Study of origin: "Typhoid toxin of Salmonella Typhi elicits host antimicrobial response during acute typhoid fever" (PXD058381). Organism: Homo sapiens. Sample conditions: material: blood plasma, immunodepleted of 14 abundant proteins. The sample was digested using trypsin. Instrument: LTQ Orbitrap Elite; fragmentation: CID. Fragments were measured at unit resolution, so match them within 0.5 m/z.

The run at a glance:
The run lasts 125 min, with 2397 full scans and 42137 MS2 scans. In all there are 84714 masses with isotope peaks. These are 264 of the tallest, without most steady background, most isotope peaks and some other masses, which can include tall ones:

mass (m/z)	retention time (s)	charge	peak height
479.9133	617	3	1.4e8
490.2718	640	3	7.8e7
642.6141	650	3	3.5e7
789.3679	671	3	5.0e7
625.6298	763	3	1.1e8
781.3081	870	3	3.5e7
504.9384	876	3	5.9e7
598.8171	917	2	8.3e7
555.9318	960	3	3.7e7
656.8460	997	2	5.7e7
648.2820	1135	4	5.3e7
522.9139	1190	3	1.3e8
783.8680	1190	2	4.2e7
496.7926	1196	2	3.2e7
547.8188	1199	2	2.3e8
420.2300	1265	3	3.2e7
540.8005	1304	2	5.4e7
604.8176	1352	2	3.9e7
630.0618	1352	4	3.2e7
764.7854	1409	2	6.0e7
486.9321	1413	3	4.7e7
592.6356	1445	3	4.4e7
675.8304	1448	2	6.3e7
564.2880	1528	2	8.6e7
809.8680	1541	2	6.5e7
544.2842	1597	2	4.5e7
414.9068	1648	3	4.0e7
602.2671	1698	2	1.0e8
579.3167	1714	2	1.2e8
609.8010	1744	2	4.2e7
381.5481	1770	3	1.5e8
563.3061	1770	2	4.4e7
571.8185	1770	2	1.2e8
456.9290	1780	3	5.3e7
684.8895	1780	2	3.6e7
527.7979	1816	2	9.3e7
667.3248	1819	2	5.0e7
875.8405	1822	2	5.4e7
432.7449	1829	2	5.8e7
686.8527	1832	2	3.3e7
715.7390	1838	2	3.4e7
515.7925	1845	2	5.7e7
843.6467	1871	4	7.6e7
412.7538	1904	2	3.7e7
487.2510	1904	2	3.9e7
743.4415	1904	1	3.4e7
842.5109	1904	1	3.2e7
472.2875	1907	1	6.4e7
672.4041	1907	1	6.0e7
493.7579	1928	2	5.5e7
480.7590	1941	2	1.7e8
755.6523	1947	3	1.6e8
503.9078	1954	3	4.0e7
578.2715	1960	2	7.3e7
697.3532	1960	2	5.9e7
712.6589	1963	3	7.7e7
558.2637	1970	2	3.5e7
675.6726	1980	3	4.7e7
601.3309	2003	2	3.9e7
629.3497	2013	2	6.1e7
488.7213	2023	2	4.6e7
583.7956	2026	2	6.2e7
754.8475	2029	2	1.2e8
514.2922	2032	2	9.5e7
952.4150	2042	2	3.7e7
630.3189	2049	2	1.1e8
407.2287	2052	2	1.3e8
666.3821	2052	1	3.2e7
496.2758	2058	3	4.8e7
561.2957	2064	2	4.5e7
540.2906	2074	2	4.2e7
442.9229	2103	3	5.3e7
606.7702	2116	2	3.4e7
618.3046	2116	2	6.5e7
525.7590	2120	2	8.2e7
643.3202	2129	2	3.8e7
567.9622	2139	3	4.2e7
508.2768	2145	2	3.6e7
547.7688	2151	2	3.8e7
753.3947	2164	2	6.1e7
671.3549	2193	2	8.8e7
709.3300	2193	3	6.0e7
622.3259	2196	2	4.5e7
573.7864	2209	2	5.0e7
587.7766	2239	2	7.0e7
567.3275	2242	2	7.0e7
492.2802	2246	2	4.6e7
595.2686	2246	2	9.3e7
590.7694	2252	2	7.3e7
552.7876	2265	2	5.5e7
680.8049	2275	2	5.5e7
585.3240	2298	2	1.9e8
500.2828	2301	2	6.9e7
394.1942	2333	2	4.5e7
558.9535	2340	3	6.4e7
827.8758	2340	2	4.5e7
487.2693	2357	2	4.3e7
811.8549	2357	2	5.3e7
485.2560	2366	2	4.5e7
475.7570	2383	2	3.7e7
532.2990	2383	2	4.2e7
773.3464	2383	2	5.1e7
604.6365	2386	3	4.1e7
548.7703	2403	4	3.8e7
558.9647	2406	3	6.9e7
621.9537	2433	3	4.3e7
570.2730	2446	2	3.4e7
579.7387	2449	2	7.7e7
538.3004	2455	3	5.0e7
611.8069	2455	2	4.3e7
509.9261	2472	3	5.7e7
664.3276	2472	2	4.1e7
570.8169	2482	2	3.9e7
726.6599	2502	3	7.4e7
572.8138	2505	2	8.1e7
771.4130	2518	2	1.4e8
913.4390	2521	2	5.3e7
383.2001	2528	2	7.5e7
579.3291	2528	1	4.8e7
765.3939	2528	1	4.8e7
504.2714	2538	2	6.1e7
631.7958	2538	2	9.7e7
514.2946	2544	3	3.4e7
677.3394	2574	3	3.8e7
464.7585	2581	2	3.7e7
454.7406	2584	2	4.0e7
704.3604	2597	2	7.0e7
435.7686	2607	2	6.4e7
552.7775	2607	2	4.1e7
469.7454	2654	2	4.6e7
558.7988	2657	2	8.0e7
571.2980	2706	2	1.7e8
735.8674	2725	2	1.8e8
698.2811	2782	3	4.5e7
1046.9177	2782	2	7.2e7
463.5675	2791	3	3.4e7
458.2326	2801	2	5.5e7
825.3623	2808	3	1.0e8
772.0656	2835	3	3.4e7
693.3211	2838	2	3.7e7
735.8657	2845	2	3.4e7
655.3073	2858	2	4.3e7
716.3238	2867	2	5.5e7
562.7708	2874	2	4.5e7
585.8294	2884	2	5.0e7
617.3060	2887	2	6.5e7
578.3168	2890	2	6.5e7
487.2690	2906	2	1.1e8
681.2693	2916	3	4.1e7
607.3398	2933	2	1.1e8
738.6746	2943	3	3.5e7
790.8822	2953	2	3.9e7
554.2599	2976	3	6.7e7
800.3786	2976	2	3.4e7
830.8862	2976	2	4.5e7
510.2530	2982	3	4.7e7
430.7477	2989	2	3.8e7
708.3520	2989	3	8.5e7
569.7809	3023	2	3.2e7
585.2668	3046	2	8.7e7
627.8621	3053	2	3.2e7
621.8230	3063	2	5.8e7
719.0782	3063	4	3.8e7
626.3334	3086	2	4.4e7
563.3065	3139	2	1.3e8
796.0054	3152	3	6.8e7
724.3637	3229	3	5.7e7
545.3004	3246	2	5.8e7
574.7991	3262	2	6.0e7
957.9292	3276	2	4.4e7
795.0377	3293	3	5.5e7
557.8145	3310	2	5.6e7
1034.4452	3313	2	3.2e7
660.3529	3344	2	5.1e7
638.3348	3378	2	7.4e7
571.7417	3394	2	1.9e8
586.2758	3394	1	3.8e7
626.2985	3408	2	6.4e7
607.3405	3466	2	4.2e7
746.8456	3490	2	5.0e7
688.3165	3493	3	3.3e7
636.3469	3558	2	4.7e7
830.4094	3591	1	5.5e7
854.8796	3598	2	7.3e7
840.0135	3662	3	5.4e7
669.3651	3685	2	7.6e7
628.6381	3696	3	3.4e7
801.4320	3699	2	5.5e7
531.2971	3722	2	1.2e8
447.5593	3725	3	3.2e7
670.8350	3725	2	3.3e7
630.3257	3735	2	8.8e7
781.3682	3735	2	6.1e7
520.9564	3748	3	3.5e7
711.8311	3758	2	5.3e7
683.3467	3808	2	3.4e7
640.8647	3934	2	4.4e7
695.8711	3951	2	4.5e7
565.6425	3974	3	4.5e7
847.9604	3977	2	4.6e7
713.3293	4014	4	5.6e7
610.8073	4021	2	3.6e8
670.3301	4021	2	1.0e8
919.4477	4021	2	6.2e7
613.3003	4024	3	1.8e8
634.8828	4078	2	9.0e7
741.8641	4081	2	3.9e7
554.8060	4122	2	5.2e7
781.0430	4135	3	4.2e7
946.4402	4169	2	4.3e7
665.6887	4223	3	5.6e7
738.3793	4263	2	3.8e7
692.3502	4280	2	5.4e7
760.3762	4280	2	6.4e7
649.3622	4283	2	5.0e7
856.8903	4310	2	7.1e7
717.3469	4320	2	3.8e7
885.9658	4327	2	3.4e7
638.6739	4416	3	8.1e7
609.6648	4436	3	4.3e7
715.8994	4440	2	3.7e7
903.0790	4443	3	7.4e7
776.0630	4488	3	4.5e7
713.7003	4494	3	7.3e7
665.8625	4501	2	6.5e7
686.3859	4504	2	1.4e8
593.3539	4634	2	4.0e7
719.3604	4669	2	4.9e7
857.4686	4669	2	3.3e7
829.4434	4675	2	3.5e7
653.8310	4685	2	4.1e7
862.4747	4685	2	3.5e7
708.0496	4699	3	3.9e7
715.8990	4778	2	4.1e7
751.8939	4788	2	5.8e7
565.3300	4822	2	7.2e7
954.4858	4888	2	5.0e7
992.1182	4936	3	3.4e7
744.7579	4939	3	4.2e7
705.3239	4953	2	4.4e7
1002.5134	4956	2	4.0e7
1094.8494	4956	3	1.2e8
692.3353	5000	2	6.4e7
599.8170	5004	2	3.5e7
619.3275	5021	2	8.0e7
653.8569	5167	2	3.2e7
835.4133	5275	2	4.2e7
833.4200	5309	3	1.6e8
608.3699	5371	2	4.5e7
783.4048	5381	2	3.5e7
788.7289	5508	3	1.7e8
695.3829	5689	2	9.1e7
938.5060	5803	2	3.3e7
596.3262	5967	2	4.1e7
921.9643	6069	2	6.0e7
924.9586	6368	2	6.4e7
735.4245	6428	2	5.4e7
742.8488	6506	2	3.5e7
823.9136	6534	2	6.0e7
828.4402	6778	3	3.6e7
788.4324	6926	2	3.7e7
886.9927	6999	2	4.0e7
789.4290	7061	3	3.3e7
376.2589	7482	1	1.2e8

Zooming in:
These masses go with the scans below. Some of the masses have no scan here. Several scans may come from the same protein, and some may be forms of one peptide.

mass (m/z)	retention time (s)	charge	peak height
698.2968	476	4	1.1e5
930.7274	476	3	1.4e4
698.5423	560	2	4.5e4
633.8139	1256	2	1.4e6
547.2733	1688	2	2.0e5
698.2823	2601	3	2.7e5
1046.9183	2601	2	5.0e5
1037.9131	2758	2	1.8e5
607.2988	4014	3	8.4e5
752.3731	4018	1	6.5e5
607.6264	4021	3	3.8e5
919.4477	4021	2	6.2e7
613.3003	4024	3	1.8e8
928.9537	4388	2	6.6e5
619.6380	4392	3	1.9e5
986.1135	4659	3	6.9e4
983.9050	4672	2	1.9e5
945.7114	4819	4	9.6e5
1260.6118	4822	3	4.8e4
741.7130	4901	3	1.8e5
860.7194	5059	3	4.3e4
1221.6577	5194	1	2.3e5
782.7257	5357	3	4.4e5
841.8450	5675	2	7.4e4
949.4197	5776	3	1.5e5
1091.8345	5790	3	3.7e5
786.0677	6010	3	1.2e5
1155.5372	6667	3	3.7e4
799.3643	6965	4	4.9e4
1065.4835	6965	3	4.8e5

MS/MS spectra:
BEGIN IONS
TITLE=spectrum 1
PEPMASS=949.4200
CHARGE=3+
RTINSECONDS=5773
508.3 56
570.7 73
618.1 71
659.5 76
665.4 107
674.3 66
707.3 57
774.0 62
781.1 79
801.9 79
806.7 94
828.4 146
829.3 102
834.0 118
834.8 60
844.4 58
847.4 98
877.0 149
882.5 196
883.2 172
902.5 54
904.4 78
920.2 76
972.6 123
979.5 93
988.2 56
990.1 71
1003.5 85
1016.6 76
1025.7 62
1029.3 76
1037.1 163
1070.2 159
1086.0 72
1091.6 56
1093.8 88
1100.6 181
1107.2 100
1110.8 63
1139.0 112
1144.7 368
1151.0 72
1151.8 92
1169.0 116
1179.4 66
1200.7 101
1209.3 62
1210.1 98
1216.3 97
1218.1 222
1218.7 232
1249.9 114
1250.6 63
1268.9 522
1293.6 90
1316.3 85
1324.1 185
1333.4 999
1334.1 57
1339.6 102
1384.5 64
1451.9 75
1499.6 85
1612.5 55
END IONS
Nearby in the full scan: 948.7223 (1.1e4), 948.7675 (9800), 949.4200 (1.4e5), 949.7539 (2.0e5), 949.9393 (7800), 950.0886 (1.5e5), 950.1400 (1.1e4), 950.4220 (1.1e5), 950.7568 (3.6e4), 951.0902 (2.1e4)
Ion assignments:
1339.6: y11
1499.6: y12
1612.5: y13
674.3: b12 2+
847.4: b15 2+
972.6: b17 2+
1037.1: b18 2+
1093.8: b19 2+
1144.7: b20 2+
1218.1: b21 2+
1268.9: b22 2+
1333.4: b23 2+
1293.6: y22-H2O 2+
902.5: b8-H2O
665.4: b12-H2O 2+
1324.1: b23-H2O 2+
Suggested sequence: ELSSFIDKGQELC[+57.0215]ADYSENTFTEY (0.99)
From: Vitamin D-binding protein (GC, P02774)

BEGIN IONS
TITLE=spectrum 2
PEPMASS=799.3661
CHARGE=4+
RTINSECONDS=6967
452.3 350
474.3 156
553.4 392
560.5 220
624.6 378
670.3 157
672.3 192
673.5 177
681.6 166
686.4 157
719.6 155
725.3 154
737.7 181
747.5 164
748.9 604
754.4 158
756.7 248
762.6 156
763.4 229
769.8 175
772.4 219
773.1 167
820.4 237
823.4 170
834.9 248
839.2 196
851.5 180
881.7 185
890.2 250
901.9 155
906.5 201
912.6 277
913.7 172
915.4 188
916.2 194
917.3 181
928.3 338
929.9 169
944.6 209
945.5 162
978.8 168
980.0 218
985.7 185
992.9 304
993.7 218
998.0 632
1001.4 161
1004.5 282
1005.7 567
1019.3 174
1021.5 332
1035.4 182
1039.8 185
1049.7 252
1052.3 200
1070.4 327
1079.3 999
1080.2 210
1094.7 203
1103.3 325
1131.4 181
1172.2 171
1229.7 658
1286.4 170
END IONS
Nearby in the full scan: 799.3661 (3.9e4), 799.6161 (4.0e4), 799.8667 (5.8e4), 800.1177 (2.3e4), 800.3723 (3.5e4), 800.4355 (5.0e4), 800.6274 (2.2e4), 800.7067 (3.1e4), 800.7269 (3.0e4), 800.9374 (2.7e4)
Ion assignments:
452.3: y4
553.4: y5
624.6: y6
944.6: b9
912.6: b16 2+
1005.7: b17 2+
1079.3: b18 2+
1172.2: b19 2+
1229.7: b20 2+
1286.4: b21 2+
945.5: b9 13C
Suggested sequence: GEC[+57.0215]QAEGVLFFQGDREWFWDLATGTM[+15.9949]K (0.90)
From: Hemopexin (HPX, P02790)

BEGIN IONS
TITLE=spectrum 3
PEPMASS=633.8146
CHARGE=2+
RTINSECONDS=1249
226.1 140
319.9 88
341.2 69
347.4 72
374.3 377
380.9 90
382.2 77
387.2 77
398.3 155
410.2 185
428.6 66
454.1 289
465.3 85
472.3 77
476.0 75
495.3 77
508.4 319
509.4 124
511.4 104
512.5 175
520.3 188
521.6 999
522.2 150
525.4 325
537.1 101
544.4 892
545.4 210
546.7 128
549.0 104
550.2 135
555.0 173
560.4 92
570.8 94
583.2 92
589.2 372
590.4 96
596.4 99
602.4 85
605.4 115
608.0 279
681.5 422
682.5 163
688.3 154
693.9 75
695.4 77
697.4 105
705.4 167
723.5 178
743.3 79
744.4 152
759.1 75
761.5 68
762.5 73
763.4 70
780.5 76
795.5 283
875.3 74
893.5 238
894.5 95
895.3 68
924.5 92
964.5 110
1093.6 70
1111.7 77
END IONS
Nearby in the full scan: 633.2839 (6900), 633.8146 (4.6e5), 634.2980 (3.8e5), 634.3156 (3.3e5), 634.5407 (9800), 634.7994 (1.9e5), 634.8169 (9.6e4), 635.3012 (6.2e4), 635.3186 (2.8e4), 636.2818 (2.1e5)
Ion assignments:
374.3: y3
544.4: y5
681.5: y6
341.2: y6 2+
795.5: y7
398.3: y7 2+
924.5: y8
472.3: b4
723.5: b6
780.5: b7
893.5: b8
964.5: b9
705.4: b6-H2O
762.5: b7-H2O
695.4: a6
545.4: y5 13C
682.5: y6 13C
894.5: b8 13C
Suggested sequence: [+27.9949]-LSNENHGIAQR (0.75) or LS[+27.9949]NENHGIAQR (0.10)
The site of the modification is ambiguous.
From: Inter-alpha-trypsin inhibitor heavy chain H2 (ITIH2, P19823)

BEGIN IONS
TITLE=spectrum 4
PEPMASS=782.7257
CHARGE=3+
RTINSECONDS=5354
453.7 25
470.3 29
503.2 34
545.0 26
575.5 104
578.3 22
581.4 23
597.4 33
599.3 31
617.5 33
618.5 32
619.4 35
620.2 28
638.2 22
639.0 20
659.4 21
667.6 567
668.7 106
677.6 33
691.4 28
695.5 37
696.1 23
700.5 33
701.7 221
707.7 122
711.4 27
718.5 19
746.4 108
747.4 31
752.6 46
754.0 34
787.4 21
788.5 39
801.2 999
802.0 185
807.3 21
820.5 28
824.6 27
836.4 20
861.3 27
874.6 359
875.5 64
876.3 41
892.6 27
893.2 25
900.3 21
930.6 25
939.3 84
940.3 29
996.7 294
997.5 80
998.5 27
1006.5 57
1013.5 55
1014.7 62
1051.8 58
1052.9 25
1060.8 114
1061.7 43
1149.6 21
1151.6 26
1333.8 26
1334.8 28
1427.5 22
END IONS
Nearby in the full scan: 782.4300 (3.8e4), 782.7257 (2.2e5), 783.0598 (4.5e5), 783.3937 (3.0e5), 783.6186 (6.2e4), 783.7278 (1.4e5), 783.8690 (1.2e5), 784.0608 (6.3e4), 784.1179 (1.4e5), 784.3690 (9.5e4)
Ion assignments:
700.5: y5
939.3: y8
1149.6: y10
575.5: y10 2+
667.6: y12 2+
801.2: y15 2+
874.6: y16 2+
996.7: y18 2+
1060.8: y19 2+
707.7: y19 3+
470.3: b4
746.4: b6
900.3: b8
1013.5: b9
788.5: b15 2+
701.7: y19-H2O 3+ or y19-NH3 3+
747.4: b6 13C
940.3: y8 13C
Suggested sequence: LLQDEFPGIPSPLD[-18.0106]AAVEC[+57.0215]HR (0.60) or LLQDEFPGIPSPLDAAVE[-18.0106]C[+57.0215]HR (0.05)
The site of the modification is ambiguous.
From: Hemopexin (HPX, P02790), if the peptide is right

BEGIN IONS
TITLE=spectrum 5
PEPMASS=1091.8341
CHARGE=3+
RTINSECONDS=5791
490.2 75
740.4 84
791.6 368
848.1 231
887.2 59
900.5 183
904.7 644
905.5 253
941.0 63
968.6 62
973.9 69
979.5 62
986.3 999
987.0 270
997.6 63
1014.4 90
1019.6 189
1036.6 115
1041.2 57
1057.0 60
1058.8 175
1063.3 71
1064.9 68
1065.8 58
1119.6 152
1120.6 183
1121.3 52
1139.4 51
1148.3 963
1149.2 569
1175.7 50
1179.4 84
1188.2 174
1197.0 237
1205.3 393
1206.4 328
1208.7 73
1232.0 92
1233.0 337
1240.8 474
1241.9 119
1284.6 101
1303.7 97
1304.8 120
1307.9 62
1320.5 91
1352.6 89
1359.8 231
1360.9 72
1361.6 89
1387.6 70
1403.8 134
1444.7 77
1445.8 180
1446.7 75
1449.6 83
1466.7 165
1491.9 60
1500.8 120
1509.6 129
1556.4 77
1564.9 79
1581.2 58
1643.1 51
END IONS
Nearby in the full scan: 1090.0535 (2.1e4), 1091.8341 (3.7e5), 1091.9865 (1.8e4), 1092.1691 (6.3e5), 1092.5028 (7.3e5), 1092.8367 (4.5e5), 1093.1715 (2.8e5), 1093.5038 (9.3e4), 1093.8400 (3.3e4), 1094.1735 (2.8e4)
Ion assignments:
490.2: y4
740.4: y6
900.5: y7
1387.6: y11
1444.7: y12
791.6: y13 2+
848.1: y14 2+
904.7: y15 2+
986.3: y16 2+
1119.6: y19 2+
1148.3: y20 2+
1205.3: y21 2+
1240.8: y22 2+
1284.6: y23 2+
1359.8: y24 2+
973.9: y26 3+
979.5: b10
1036.6: b11
1303.7: b14
1466.7: b15
Suggested sequence: SLGPNSC[+47.9847]SANGPGLYLIHGPNLYC[+57.0215]YSDVEK (0.85)
From: Hemopexin (HPX, P02790)

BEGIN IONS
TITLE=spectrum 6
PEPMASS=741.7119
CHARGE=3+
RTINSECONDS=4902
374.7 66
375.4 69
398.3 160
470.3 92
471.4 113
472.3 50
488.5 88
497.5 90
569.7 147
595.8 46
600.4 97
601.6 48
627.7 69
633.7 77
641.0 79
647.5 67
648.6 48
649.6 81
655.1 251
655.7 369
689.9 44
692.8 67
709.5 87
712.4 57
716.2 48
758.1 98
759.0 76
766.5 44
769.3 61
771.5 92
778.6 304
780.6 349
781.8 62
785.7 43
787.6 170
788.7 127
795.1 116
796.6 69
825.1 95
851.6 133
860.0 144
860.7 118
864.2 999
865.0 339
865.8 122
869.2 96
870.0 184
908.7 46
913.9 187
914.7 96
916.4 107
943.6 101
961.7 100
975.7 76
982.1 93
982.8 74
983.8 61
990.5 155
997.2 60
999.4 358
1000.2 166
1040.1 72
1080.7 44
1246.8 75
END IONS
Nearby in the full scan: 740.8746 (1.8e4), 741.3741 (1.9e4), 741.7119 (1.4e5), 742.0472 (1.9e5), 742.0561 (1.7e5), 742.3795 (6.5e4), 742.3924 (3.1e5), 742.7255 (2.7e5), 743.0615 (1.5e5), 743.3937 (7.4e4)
Ion assignments:
796.6: y8
943.6: y9
1080.7: y10
569.7: y11 2+
758.1: y14 2+
864.2: y16 2+
913.9: y17 2+
982.1: y18 2+
655.1: y18 3+
398.3: b3
497.5: b4
709.5: b6
641.0: b11 2+
Suggested sequence: FLHVPDTFEGHFD[-18.0106]GVPVISK (0.45) or FLHVPDTFEGHFDGVPVIS[-18.0106]K (0.40)
The site of the modification is ambiguous.
From: Inter-alpha-trypsin inhibitor heavy chain H2 (ITIH2, P19823)

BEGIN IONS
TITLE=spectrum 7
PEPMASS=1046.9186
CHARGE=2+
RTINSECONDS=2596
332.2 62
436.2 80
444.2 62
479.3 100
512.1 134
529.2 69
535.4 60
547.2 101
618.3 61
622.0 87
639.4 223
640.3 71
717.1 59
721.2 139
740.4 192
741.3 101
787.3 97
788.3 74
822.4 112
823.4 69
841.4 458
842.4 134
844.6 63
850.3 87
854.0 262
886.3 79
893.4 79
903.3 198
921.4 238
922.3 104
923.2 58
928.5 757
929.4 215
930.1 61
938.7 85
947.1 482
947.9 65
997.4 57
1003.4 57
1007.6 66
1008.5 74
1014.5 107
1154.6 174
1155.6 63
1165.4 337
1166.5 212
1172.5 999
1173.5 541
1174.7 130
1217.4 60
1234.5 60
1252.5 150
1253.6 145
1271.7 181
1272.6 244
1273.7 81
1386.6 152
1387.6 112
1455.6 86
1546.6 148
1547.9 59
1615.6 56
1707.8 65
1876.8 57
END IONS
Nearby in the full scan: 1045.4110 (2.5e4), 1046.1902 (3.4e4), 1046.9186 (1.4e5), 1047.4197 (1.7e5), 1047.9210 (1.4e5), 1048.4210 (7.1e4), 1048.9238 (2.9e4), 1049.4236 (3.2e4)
Ion assignments:
332.2: y3
479.3: y4
639.4: y5
740.4: y6
841.4: y7
928.5: y8
1172.5: y10
1271.7: y11
1386.6: y12
1546.6: y13
854.0: y14 2+
947.1: y16 2+
1003.4: y17 2+
547.2: b5
822.4: b7
921.4: b8
1165.4: b10
1252.5: b11
1154.6: y10-H2O
529.2: b5-H2O
903.3: b8-H2O
1234.5: b11-H2O
893.4: a8
640.3: y5 13C
741.3: y6 13C
842.4: y7 13C
922.3: b8 13C
929.4: y8 13C
1155.6: y10-H2O 13C
1166.5: b10 13C
1173.5: y10 13C
1387.6: y12 13C
Suggested sequence: SLGEC[+57.0215]C[+57.0215]DVEDSTTC[+57.0215]FNAK (0.99)
From: Vitamin D-binding protein (GC, P02774)

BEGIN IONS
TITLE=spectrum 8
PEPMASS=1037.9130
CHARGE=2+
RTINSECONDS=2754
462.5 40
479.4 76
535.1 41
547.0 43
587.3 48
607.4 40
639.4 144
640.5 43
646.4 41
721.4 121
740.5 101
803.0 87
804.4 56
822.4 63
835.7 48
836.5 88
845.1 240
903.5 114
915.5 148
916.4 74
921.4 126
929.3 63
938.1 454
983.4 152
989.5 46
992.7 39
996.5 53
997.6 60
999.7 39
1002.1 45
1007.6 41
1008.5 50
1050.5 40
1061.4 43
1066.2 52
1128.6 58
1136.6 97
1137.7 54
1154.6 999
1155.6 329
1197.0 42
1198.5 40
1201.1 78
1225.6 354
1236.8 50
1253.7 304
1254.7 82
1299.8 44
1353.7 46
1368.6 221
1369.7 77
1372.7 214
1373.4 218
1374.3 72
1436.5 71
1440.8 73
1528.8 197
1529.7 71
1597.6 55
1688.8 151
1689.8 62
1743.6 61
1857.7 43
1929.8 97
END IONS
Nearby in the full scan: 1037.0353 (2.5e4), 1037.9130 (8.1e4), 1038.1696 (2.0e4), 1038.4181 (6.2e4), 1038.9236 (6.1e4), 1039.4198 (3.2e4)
Ion assignments:
479.4: y4
639.4: y5
740.5: y6
1154.6: y10
1253.7: y11
1368.6: y12
1528.8: y13
1688.8: y14
845.1: y14 2+
938.1: y16 2+
822.4: b7
921.4: b8
1050.5: b9
1436.5: b13
1743.6: b15
462.5: y4-NH3
1007.6: y9-H2O
1008.5: y9-NH3
1136.6: y10-H2O
804.4: b7-H2O
903.5: b8-H2O
640.5: y5 13C
1155.6: y10 13C
1254.7: y11 13C
1369.7: y12 13C
1529.7: y13 13C
1689.8: y14 13C
Suggested sequence: SLGEC[+57.0215]C[+57.0215]DVED[-18.0106]STTC[+57.0215]FNAK (0.35) or SLGEC[+57.0215]C[+57.0215]DVEDST[-18.0106]TC[+57.0215]FNAK (0.25) or SLGEC[+57.0215]C[+57.0215]DVEDS[-18.0106]TTC[+57.0215]FNAK (0.20) or SLGEC[+57.0215]C[+57.0215]DVEDSTT[-18.0106]C[+57.0215]FNAK (0.10)
The site of the modification is ambiguous.
From: Vitamin D-binding protein (GC, P02774)

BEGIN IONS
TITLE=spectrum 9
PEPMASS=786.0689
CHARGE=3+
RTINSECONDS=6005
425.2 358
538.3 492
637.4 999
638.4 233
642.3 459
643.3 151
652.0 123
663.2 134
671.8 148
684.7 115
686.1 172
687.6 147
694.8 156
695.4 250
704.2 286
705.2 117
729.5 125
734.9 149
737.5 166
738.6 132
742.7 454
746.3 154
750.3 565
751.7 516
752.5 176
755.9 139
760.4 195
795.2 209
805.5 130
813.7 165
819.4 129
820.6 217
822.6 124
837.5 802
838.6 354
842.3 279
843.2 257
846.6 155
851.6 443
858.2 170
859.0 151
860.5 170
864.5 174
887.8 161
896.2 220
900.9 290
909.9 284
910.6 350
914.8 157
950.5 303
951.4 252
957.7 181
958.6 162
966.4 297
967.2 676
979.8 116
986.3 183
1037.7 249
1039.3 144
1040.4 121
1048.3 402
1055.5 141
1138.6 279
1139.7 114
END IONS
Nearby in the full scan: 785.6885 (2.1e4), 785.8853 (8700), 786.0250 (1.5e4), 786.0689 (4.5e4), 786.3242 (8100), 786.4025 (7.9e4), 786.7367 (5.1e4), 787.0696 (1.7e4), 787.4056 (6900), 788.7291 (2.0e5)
Ion assignments:
425.2: y3
538.3: y4
637.4: y5
750.3: y6
837.5: y7
950.5: y8
1037.7: y9
1138.6: y10
858.2: y15 2+
914.8: y16 2+
642.3: b5
760.4: b13 2+
860.5: b15 2+
909.9: b16 2+
1048.3: b18 2+
851.6: b15-H2O 2+
957.7: b17-H2O 2+
638.4: y5 13C
838.6: y7 13C
1139.7: y10 13C
Suggested sequence: [+27.9949]-EFSHLGKEDFTSLSLVLYSR (0.40) or EFS[+27.9949]HLGKEDFTSLSLVLYSR (0.35) or EFSHLGK[+27.9949]EDFTSLSLVLYSR (0.10)
The site of the modification is ambiguous.
From: Vitamin D-binding protein (GC, P02774)

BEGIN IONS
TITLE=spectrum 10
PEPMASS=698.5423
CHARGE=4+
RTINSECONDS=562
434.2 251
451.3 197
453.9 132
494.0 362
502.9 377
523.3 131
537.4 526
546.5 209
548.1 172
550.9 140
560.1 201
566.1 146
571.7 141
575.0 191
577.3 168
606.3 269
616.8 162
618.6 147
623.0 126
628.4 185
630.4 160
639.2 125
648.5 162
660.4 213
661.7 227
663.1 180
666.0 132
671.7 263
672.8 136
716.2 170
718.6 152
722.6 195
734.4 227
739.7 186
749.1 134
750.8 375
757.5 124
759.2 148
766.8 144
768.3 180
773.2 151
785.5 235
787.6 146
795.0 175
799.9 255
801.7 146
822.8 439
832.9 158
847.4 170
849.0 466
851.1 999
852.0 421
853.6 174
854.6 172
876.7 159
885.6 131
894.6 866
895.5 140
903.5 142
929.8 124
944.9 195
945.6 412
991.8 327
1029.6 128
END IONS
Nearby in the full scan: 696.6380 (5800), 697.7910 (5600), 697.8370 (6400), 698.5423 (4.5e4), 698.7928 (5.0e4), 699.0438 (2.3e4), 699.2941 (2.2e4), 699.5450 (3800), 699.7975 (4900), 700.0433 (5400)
Ion assignments:
628.4: y6
757.5: y7
749.1: y15 2+
822.8: y16 2+
851.1: y17 2+
894.6: y18 2+
944.9: y19 2+
903.5: b9
502.9: b10 2+
546.5: b11 2+
648.5: b13 2+
523.3: y11 2+ or y5-H2O
Suggested sequence: GHYESGSGQTSGFGQHESGSGQ[+0.9840]SSGYSK (0.65) or GHYESGSGQTSGFGQ[+0.9840]HESGSGQSSGYSK (0.25)
The site of the modification is ambiguous.
From: Hornerin (HRNR, Q86YZ3), a common contaminant

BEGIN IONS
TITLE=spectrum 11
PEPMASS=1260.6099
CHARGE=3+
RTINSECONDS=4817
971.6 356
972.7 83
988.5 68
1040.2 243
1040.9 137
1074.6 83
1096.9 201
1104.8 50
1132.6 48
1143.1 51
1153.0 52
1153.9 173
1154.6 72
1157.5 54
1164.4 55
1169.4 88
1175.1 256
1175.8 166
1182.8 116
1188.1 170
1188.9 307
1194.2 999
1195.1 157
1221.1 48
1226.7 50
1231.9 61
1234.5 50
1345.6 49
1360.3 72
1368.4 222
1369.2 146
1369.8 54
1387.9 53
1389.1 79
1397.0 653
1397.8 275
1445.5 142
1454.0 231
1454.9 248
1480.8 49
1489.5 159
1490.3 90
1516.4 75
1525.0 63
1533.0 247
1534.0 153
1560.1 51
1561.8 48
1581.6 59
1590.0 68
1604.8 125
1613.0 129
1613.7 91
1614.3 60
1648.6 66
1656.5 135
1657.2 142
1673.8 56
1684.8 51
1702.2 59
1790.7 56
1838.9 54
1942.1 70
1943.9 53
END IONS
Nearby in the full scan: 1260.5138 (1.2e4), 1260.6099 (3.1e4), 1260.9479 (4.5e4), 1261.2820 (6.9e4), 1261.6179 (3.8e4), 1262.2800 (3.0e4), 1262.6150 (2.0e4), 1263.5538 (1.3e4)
Ion assignments:
1074.6: y10
1673.8: y14
1942.1: y17
971.6: y17 2+
1040.2: y18 2+
1096.9: y19 2+
1234.5: y21 2+
1368.4: y24 2+
1397.0: y25 2+
1454.0: y26 2+
1489.5: y27 2+
1533.0: y28 2+
1613.0: y29 2+
1656.5: y30 2+
1175.1: y32 3+
1194.2: y33 3+
1838.9: b18
1454.9: b27 2+
1684.8: b17-NH3
Suggested sequence: SLGPNSC[+57.0215]SANGPGLYLIHGPNLYC[+57.0215]YSDVEKLNAAK (0.99)
From: Hemopexin (HPX, P02790)

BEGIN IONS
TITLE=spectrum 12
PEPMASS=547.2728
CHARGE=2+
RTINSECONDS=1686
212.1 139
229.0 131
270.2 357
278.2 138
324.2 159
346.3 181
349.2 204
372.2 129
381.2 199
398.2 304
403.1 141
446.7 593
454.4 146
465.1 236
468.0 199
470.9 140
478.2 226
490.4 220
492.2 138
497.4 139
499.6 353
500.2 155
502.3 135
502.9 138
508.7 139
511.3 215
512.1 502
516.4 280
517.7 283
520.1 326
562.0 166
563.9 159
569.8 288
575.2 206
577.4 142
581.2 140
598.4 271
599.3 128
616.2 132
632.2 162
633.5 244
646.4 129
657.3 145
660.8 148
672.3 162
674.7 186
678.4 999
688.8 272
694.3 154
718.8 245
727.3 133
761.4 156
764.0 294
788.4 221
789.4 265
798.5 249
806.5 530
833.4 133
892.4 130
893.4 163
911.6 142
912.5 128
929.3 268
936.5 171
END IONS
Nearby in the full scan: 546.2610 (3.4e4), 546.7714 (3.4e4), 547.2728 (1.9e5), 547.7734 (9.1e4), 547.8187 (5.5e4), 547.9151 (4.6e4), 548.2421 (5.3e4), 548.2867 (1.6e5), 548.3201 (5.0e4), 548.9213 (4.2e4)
Ion assignments:
278.2: y2
349.2: y3
478.2: y4
577.4: y5
678.4: y6
806.5: y7
616.2: b5
270.2: b2-H2O
398.2: b3-H2O
500.2: b4-NH3
598.4: b5-H2O
727.3: b6-H2O
798.5: b7-H2O
Suggested sequence: [+27.9949]-MKQTVEAMK (0.85) or MK[+27.9949]QTVEAMK (0.05)
The site of the modification is ambiguous.
From: Inter-alpha-trypsin inhibitor heavy chain H2 (ITIH2, P19823)

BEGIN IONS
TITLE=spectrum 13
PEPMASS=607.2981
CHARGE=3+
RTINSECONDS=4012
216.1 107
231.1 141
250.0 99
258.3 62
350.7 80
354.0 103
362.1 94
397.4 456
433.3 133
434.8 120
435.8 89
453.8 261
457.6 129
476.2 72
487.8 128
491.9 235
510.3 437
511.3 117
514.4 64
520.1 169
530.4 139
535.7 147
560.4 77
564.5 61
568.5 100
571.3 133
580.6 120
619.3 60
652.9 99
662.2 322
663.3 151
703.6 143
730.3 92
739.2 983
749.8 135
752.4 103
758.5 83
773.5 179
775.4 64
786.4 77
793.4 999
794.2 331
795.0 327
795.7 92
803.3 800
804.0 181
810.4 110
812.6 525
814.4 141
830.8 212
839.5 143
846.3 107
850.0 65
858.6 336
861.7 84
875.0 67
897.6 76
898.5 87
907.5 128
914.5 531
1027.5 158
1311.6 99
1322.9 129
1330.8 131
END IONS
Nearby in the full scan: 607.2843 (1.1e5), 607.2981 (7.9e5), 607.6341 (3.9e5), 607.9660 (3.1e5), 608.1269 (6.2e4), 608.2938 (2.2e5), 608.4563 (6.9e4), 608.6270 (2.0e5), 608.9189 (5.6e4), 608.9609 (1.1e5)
Ion assignments:
510.3: y4
793.4: y6
397.4: y6 2+
453.8: y7 2+
662.2: y10 2+
703.6: y11 2+
739.2: y12 2+
803.3: y13 2+
535.7: y13 3+
216.1: b3
914.5: b9
457.6: b9 2+
1027.5: b10
514.4: b10 2+
258.3: y2-H2O
775.4: y6-H2O
652.9: y10-H2O 2+
511.3: y4 13C
794.2: y6 13C
Suggested sequence: SGAQAT[-18.0106]WTELPWPHEK (0.70) or SGAQATWT[-18.0106]ELPWPHEK (0.20)
The site of the modification is ambiguous.
From: Hemopexin (HPX, P02790)

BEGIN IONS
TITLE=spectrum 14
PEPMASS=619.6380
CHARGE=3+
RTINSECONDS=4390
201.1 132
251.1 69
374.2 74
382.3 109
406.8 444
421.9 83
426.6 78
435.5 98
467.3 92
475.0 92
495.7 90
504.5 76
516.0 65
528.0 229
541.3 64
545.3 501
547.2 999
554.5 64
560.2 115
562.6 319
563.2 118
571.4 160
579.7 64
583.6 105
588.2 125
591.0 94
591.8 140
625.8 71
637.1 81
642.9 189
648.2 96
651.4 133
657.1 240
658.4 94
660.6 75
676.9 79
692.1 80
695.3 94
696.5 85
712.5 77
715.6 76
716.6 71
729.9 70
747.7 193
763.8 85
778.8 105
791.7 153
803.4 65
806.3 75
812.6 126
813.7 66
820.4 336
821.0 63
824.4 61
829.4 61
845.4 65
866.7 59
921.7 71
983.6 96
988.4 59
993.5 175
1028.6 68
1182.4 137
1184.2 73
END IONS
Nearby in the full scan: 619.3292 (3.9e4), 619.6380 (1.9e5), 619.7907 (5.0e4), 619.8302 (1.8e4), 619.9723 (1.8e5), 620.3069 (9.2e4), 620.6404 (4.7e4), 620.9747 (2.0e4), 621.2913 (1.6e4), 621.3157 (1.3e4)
Relative to scan 11, this peptide measures about 1922.92 Da lighter. Shifted by that mass, divided by the ion's charge: that scan's y24 2+ to 406.8 (y7 2+ here), y25 2+ to 435.5 (y8 2+ here), y27 2+ to 528.0 (y10 2+ here), y28 2+ to 571.4 (y11 2+ here), y29 2+ to 651.4 (y12 2+ here).
Ion assignments:
382.3: y3
545.3: y4
658.4: y5
812.6: y7
406.8: y7 2+
435.5: y8 2+
983.6: y9
528.0: y10 2+
571.4: y11 2+
651.4: y12 2+
695.3: y13 2+
201.1: b2
803.4: b8
988.4: b10
657.1: b14 2+
251.1: y2-H2O
562.6: y11-H2O 2+ or b12-H2O 2+
813.7: y7 13C
Suggested sequence: SLGPNSC[+57.0215]SANGPGLYLIH (0.99)
From: Hemopexin (HPX, P02790)

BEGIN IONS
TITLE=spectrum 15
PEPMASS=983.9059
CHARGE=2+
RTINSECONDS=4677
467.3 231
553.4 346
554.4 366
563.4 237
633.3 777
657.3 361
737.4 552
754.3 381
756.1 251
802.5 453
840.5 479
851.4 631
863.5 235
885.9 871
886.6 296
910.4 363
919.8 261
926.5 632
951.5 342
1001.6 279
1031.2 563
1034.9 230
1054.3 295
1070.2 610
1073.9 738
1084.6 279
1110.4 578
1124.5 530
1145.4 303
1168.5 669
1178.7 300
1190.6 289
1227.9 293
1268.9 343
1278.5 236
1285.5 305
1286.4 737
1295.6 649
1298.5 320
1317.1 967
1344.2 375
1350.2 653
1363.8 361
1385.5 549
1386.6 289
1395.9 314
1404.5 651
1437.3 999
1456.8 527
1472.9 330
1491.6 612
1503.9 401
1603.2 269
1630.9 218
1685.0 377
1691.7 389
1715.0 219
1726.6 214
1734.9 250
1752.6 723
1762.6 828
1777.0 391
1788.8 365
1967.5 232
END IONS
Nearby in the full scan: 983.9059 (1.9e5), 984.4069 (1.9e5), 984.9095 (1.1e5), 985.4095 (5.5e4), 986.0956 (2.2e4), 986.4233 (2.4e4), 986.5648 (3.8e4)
Ion assignments:
563.4: y5
1286.4: y12
1385.5: y13
1145.4: b10
1404.5: b13
1491.6: b14
1788.8: b17
Suggested sequence: SYLSMVGSC[+57.0215]C[+57.0215]TSASPTVC[+57.0215] (0.90)
From: Vitamin D-binding protein (GC, P02774)

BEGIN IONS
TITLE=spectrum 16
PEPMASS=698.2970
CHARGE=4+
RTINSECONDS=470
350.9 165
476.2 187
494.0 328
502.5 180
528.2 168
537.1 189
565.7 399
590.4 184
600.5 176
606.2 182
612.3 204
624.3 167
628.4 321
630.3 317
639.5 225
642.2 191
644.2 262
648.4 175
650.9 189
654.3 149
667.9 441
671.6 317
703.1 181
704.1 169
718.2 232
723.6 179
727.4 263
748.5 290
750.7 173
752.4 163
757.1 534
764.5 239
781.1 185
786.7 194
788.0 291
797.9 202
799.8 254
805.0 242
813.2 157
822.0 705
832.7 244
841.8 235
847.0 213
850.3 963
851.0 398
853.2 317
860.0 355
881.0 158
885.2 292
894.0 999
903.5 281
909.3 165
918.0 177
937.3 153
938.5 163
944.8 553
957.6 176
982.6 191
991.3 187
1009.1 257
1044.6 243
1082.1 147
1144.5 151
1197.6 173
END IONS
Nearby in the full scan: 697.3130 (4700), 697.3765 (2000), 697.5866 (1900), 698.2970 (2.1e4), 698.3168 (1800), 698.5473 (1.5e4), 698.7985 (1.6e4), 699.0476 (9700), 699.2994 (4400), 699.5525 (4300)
Ion assignments:
628.4: y6
957.6: y10
1044.6: y11
748.5: y15 2+
822.0: y16 2+
850.3: y17 2+
894.0: y18 2+
944.8: y19 2+
630.3: y19 3+
718.2: b7
903.5: b9
648.4: b13 2+
1082.1: b22 2+
1197.6: b25 2+
853.2: b26 3+
667.9: b14-H2O 2+
Suggested sequence: GHYESGSGQTSGFGQHESGSGQSSGYSK (0.90)
From: Hornerin (HRNR, Q86YZ3), a common contaminant

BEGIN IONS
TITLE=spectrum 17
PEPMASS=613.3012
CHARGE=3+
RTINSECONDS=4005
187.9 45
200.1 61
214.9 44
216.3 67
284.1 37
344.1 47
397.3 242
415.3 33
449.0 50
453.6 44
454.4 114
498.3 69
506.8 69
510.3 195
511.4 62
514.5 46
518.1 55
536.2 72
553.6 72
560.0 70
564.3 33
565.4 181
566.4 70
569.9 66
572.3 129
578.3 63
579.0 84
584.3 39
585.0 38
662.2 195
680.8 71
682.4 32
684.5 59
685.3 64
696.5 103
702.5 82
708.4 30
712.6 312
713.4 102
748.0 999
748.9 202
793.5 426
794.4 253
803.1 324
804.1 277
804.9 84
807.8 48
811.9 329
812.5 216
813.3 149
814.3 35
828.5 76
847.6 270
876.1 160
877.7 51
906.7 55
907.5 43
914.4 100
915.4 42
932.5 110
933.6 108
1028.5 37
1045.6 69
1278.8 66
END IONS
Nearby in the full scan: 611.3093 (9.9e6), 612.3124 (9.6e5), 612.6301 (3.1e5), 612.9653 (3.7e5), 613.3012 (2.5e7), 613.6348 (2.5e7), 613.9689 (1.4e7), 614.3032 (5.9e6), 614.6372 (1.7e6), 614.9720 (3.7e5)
Ion assignments:
510.3: y4
696.5: y5
793.5: y6
906.7: y7
662.2: y10 2+
712.6: y11 2+
748.0: y12 2+
811.9: y13 2+
847.6: y14 2+
565.4: y14 3+
876.1: y15 2+
344.1: b4
415.3: b5
702.5: b7
932.5: b9
1045.6: b10
803.1: y13-H2O 2+
498.3: b6-H2O
685.3: b7-NH3
914.4: b9-H2O
514.5: b10-H2O 2+
397.3: y6 2+ or b5-H2O
511.4: y4 13C
794.4: y6 13C
915.4: b9-H2O 13C
Suggested sequence: SGAQATWTELPWPHEK (0.99)
From: Hemopexin (HPX, P02790)

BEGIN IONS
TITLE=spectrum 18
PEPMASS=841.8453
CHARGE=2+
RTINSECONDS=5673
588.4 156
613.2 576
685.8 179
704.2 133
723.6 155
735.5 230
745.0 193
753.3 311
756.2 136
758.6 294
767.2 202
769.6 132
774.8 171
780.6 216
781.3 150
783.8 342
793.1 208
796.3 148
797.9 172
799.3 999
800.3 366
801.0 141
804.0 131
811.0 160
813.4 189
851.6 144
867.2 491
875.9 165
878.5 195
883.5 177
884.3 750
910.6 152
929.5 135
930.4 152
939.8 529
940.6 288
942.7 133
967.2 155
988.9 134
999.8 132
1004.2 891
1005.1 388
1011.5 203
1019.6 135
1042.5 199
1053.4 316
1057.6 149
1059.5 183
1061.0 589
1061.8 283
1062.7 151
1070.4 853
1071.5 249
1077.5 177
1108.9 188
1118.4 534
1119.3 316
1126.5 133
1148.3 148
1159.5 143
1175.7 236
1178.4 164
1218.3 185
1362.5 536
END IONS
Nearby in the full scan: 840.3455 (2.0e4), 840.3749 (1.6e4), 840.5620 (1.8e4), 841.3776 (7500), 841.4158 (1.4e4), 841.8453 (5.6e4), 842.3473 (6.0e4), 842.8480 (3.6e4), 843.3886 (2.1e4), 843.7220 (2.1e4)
Ion assignments:
613.2: y5
799.3: y6
930.4: y7
1077.5: y8
753.3: b6
884.3: b7
1070.4: b8
1362.5: b10
781.3: y6-H2O
1053.4: b8-NH3
1042.5: a8
800.3: y6 13C
1071.5: b8 13C
Suggested sequence: EYANQFMWEYSTN (0.70)
From: Vitamin D-binding protein (GC, P02774), if the peptide is right

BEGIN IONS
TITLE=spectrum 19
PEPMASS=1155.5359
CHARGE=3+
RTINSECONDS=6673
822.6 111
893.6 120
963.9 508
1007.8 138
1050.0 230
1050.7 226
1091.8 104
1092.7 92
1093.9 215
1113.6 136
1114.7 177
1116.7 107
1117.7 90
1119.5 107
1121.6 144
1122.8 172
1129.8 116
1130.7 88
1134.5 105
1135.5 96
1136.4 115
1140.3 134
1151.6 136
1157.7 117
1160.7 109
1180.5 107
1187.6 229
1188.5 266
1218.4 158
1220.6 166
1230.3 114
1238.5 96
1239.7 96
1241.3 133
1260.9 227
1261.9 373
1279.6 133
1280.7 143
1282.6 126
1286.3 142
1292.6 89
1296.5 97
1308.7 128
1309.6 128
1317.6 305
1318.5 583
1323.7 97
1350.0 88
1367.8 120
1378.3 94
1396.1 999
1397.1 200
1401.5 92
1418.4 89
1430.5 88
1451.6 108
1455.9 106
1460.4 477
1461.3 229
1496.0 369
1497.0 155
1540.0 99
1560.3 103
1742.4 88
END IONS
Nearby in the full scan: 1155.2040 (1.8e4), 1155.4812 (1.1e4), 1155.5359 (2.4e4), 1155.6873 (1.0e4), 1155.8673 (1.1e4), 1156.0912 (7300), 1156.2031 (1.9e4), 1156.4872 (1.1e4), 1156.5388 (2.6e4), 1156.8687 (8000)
Ion assignments:
822.6: y7
893.6: y8
1121.6: y10
963.9: y15 2+
1050.0: y17 2+
1187.6: y19 2+
1317.6: y21 2+
1396.1: y23 2+
1460.4: y24 2+
1496.0: y25 2+
1238.5: b11
1230.3: b20 2+
1401.5: b24 2+
Suggested sequence: GEC[+57.0215]QAEGVLFFQ[+0.9840]GDREWFWDLATGTMKER (0.50) or GEC[+57.0215]QAEGVLFFQGDR[+0.9840]EWFWDLATGTMKER (0.10)
The site of the modification is ambiguous.
From: Hemopexin (HPX, P02790), if the peptide is right

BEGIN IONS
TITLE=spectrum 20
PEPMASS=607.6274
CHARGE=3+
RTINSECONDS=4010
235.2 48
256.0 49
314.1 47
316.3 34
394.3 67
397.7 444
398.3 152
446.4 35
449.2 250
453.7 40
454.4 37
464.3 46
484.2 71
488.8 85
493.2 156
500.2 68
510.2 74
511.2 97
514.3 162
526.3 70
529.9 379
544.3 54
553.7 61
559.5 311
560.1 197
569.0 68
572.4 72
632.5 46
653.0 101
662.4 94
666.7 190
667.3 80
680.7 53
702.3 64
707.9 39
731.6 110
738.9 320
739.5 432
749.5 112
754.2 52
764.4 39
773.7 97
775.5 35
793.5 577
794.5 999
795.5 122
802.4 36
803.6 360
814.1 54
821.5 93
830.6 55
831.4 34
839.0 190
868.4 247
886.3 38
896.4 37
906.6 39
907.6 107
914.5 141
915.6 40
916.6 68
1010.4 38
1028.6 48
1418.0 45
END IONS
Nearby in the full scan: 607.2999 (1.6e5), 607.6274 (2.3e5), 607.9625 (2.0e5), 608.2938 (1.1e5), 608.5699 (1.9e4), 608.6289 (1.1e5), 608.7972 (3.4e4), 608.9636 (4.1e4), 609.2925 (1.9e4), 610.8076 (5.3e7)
Ion assignments:
510.2: y4
793.5: y6
397.7: y6 2+
906.6: y7
569.0: y9 2+
803.6: y13 2+
839.0: y14 2+
398.3: b5
1028.6: b10
773.7: b14 2+
775.5: y6-H2O
653.0: y10-H2O 2+
738.9: y12-H2O 2+
794.5: y13-H2O 2+
667.3: b7-H2O
449.2: b9-H2O 2+
493.2: y4-NH3 or y12-H2O 3+
Suggested sequence: SGAQ[-17.0265]ATWTELPWPHEK (0.25)
From: Hemopexin (HPX, P02790), if the peptide is right

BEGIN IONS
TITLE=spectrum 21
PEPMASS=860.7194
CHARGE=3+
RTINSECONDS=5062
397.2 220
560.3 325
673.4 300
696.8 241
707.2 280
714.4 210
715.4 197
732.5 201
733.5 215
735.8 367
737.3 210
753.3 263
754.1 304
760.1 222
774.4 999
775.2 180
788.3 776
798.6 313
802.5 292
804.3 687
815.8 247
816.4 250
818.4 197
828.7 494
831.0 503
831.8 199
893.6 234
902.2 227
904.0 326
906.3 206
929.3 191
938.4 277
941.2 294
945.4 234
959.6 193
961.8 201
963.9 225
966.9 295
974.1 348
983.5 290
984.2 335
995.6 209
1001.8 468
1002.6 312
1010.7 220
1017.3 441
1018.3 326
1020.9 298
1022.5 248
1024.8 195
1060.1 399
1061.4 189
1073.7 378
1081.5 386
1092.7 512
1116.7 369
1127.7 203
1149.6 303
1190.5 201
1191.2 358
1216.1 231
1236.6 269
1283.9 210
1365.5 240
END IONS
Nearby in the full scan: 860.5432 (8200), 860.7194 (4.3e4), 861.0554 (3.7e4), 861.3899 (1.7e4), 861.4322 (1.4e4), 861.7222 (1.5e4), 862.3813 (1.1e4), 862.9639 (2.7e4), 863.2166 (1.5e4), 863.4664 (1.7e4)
Ion assignments:
397.2: y3
560.3: y4
673.4: y5
774.4: y6
1001.8: y8
1116.7: y9
737.3: y12 2+
941.2: y15 2+
1190.5: y20 2+
1236.6: b11
1365.5: b12
904.0: b16 2+
1092.7: b19 2+
945.4: b17-H2O 2+
775.2: y6 13C
1002.6: y8 13C
Suggested sequence: SLPGESEEM[+15.9949]MEEVDQVTLYSYK (0.80) or SLPGESEEMM[+15.9949]EEVDQVTLYSYK (0.15)
The site of the modification is ambiguous.
From: Inter-alpha-trypsin inhibitor heavy chain H2 (ITIH2, P19823)

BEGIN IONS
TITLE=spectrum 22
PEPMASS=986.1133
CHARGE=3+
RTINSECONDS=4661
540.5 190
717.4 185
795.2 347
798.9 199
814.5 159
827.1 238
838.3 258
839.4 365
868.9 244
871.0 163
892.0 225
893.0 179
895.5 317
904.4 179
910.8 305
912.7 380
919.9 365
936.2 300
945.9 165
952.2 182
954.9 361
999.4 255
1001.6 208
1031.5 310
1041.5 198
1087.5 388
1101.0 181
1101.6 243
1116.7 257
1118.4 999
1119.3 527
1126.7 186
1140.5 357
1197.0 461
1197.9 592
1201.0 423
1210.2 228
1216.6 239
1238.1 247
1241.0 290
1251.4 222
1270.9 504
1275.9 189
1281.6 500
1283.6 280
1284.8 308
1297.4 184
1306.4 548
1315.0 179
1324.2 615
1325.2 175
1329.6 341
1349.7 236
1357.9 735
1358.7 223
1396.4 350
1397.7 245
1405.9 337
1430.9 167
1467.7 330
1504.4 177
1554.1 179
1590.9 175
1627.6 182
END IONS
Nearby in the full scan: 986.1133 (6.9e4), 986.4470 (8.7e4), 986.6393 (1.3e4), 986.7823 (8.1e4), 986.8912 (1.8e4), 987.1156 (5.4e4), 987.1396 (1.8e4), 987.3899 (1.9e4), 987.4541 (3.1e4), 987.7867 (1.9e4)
Ion assignments:
1031.5: y8
1118.4: y9
1281.6: y10
1396.4: y11
1467.7: y12
1627.6: y13
814.5: y13 2+
871.0: y14 2+
999.4: y16 2+
1140.5: y19 2+
1197.0: y20 2+
1270.9: y21 2+
1357.9: y23 2+
1087.5: b10
1216.6: b11
1329.6: b12
838.3: b15 2+
919.9: b16 2+
1324.2: b23 2+
1405.9: b24 2+
1126.7: b20-H2O 2+
1119.3: y9 13C
Suggested sequence: ELSSFID[-18.0106]KGQELC[+57.0215]ADYSENTFTEYK (0.80)
From: Vitamin D-binding protein (GC, P02774), if the peptide is right

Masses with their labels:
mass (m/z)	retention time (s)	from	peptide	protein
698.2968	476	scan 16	GHYESGSGQTSGFGQHESGSGQSSGYSK	HRNR, a contaminant
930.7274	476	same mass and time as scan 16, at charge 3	GHYESGSGQTSGFGQHESGSGQSSGYSK	HRNR, a contaminant
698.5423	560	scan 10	GHYESGSGQTSGFGQHESGSGQ[+0.9840]SSGYSK (site uncertain)	HRNR, a contaminant
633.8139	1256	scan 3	[+27.9949]-LSNENHGIAQR (site uncertain)	ITIH2
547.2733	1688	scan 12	[+27.9949]-MKQTVEAMK (site uncertain)	ITIH2
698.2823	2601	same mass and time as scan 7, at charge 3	SLGEC[+57.0215]C[+57.0215]DVEDSTTC[+57.0215]FNAK	GC
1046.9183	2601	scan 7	SLGEC[+57.0215]C[+57.0215]DVEDSTTC[+57.0215]FNAK	GC
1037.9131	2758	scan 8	SLGEC[+57.0215]C[+57.0215]DVED[-18.0106]STTC[+57.0215]FNAK (site uncertain)	GC
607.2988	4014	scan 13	SGAQAT[-18.0106]WTELPWPHEK (site uncertain)	HPX
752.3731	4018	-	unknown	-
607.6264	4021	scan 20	SGAQ[-17.0265]ATWTELPWPHEK (only a guess)	HPX, if the peptide is right
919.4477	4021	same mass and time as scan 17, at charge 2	SGAQATWTELPWPHEK	HPX
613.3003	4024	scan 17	SGAQATWTELPWPHEK	HPX
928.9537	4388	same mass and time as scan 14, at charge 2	SLGPNSC[+57.0215]SANGPGLYLIH	HPX
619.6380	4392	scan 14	SLGPNSC[+57.0215]SANGPGLYLIH	HPX
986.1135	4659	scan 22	ELSSFID[-18.0106]KGQELC[+57.0215]ADYSENTFTEYK (uncertain)	GC, if the peptide is right
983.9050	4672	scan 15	SYLSMVGSC[+57.0215]C[+57.0215]TSASPTVC[+57.0215]	GC
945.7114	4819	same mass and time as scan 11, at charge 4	SLGPNSC[+57.0215]SANGPGLYLIHGPNLYC[+57.0215]YSDVEKLNAAK	HPX
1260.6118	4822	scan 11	SLGPNSC[+57.0215]SANGPGLYLIHGPNLYC[+57.0215]YSDVEKLNAAK	HPX
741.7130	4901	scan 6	FLHVPDTFEGHFD[-18.0106]GVPVISK (site uncertain)	ITIH2
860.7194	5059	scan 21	SLPGESEEM[+15.9949]MEEVDQVTLYSYK (site uncertain)	ITIH2
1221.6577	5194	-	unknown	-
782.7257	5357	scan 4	LLQDEFPGIPSPLD[-18.0106]AAVEC[+57.0215]HR (uncertain)	HPX, if the peptide is right
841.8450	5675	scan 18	EYANQFMWEYSTN (uncertain)	GC, if the peptide is right
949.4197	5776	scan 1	ELSSFIDKGQELC[+57.0215]ADYSENTFTEY	GC
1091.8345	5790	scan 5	SLGPNSC[+47.9847]SANGPGLYLIHGPNLYC[+57.0215]YSDVEK	HPX
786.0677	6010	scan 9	[+27.9949]-EFSHLGKEDFTSLSLVLYSR (site uncertain)	GC
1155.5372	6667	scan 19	GEC[+57.0215]QAEGVLFFQ[+0.9840]GDREWFWDLATGTMKER (uncertain)	HPX, if the peptide is right
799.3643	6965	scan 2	GEC[+57.0215]QAEGVLFFQGDREWFWDLATGTM[+15.9949]K	HPX
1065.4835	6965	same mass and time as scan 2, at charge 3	GEC[+57.0215]QAEGVLFFQGDREWFWDLATGTM[+15.9949]K	HPX

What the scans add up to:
- Scans 1, 7, 8, 9 and 15: 4 peptides of Vitamin D-binding protein (GC, P02774). These scans cover residues 31-50, 181-198, 371-388 and 395-418 of its 474 residues. Scans 18 and 22 may belong here too.
- Scans 2, 5, 11, 13, 14 and 17: 5 peptides of Hemopexin (HPX, P02790). These scans cover residues 152-178, 387-402 and 412-446 of its 462 residues. Scans 4, 19 and 20 may belong here too.
- Scans 3, 6, 12 and 21: 4 peptides of Inter-alpha-trypsin inhibitor heavy chain H2 (ITIH2, P19823). These scans cover residues 55-76, 223-242, 326-334 and 465-475 of its 946 residues.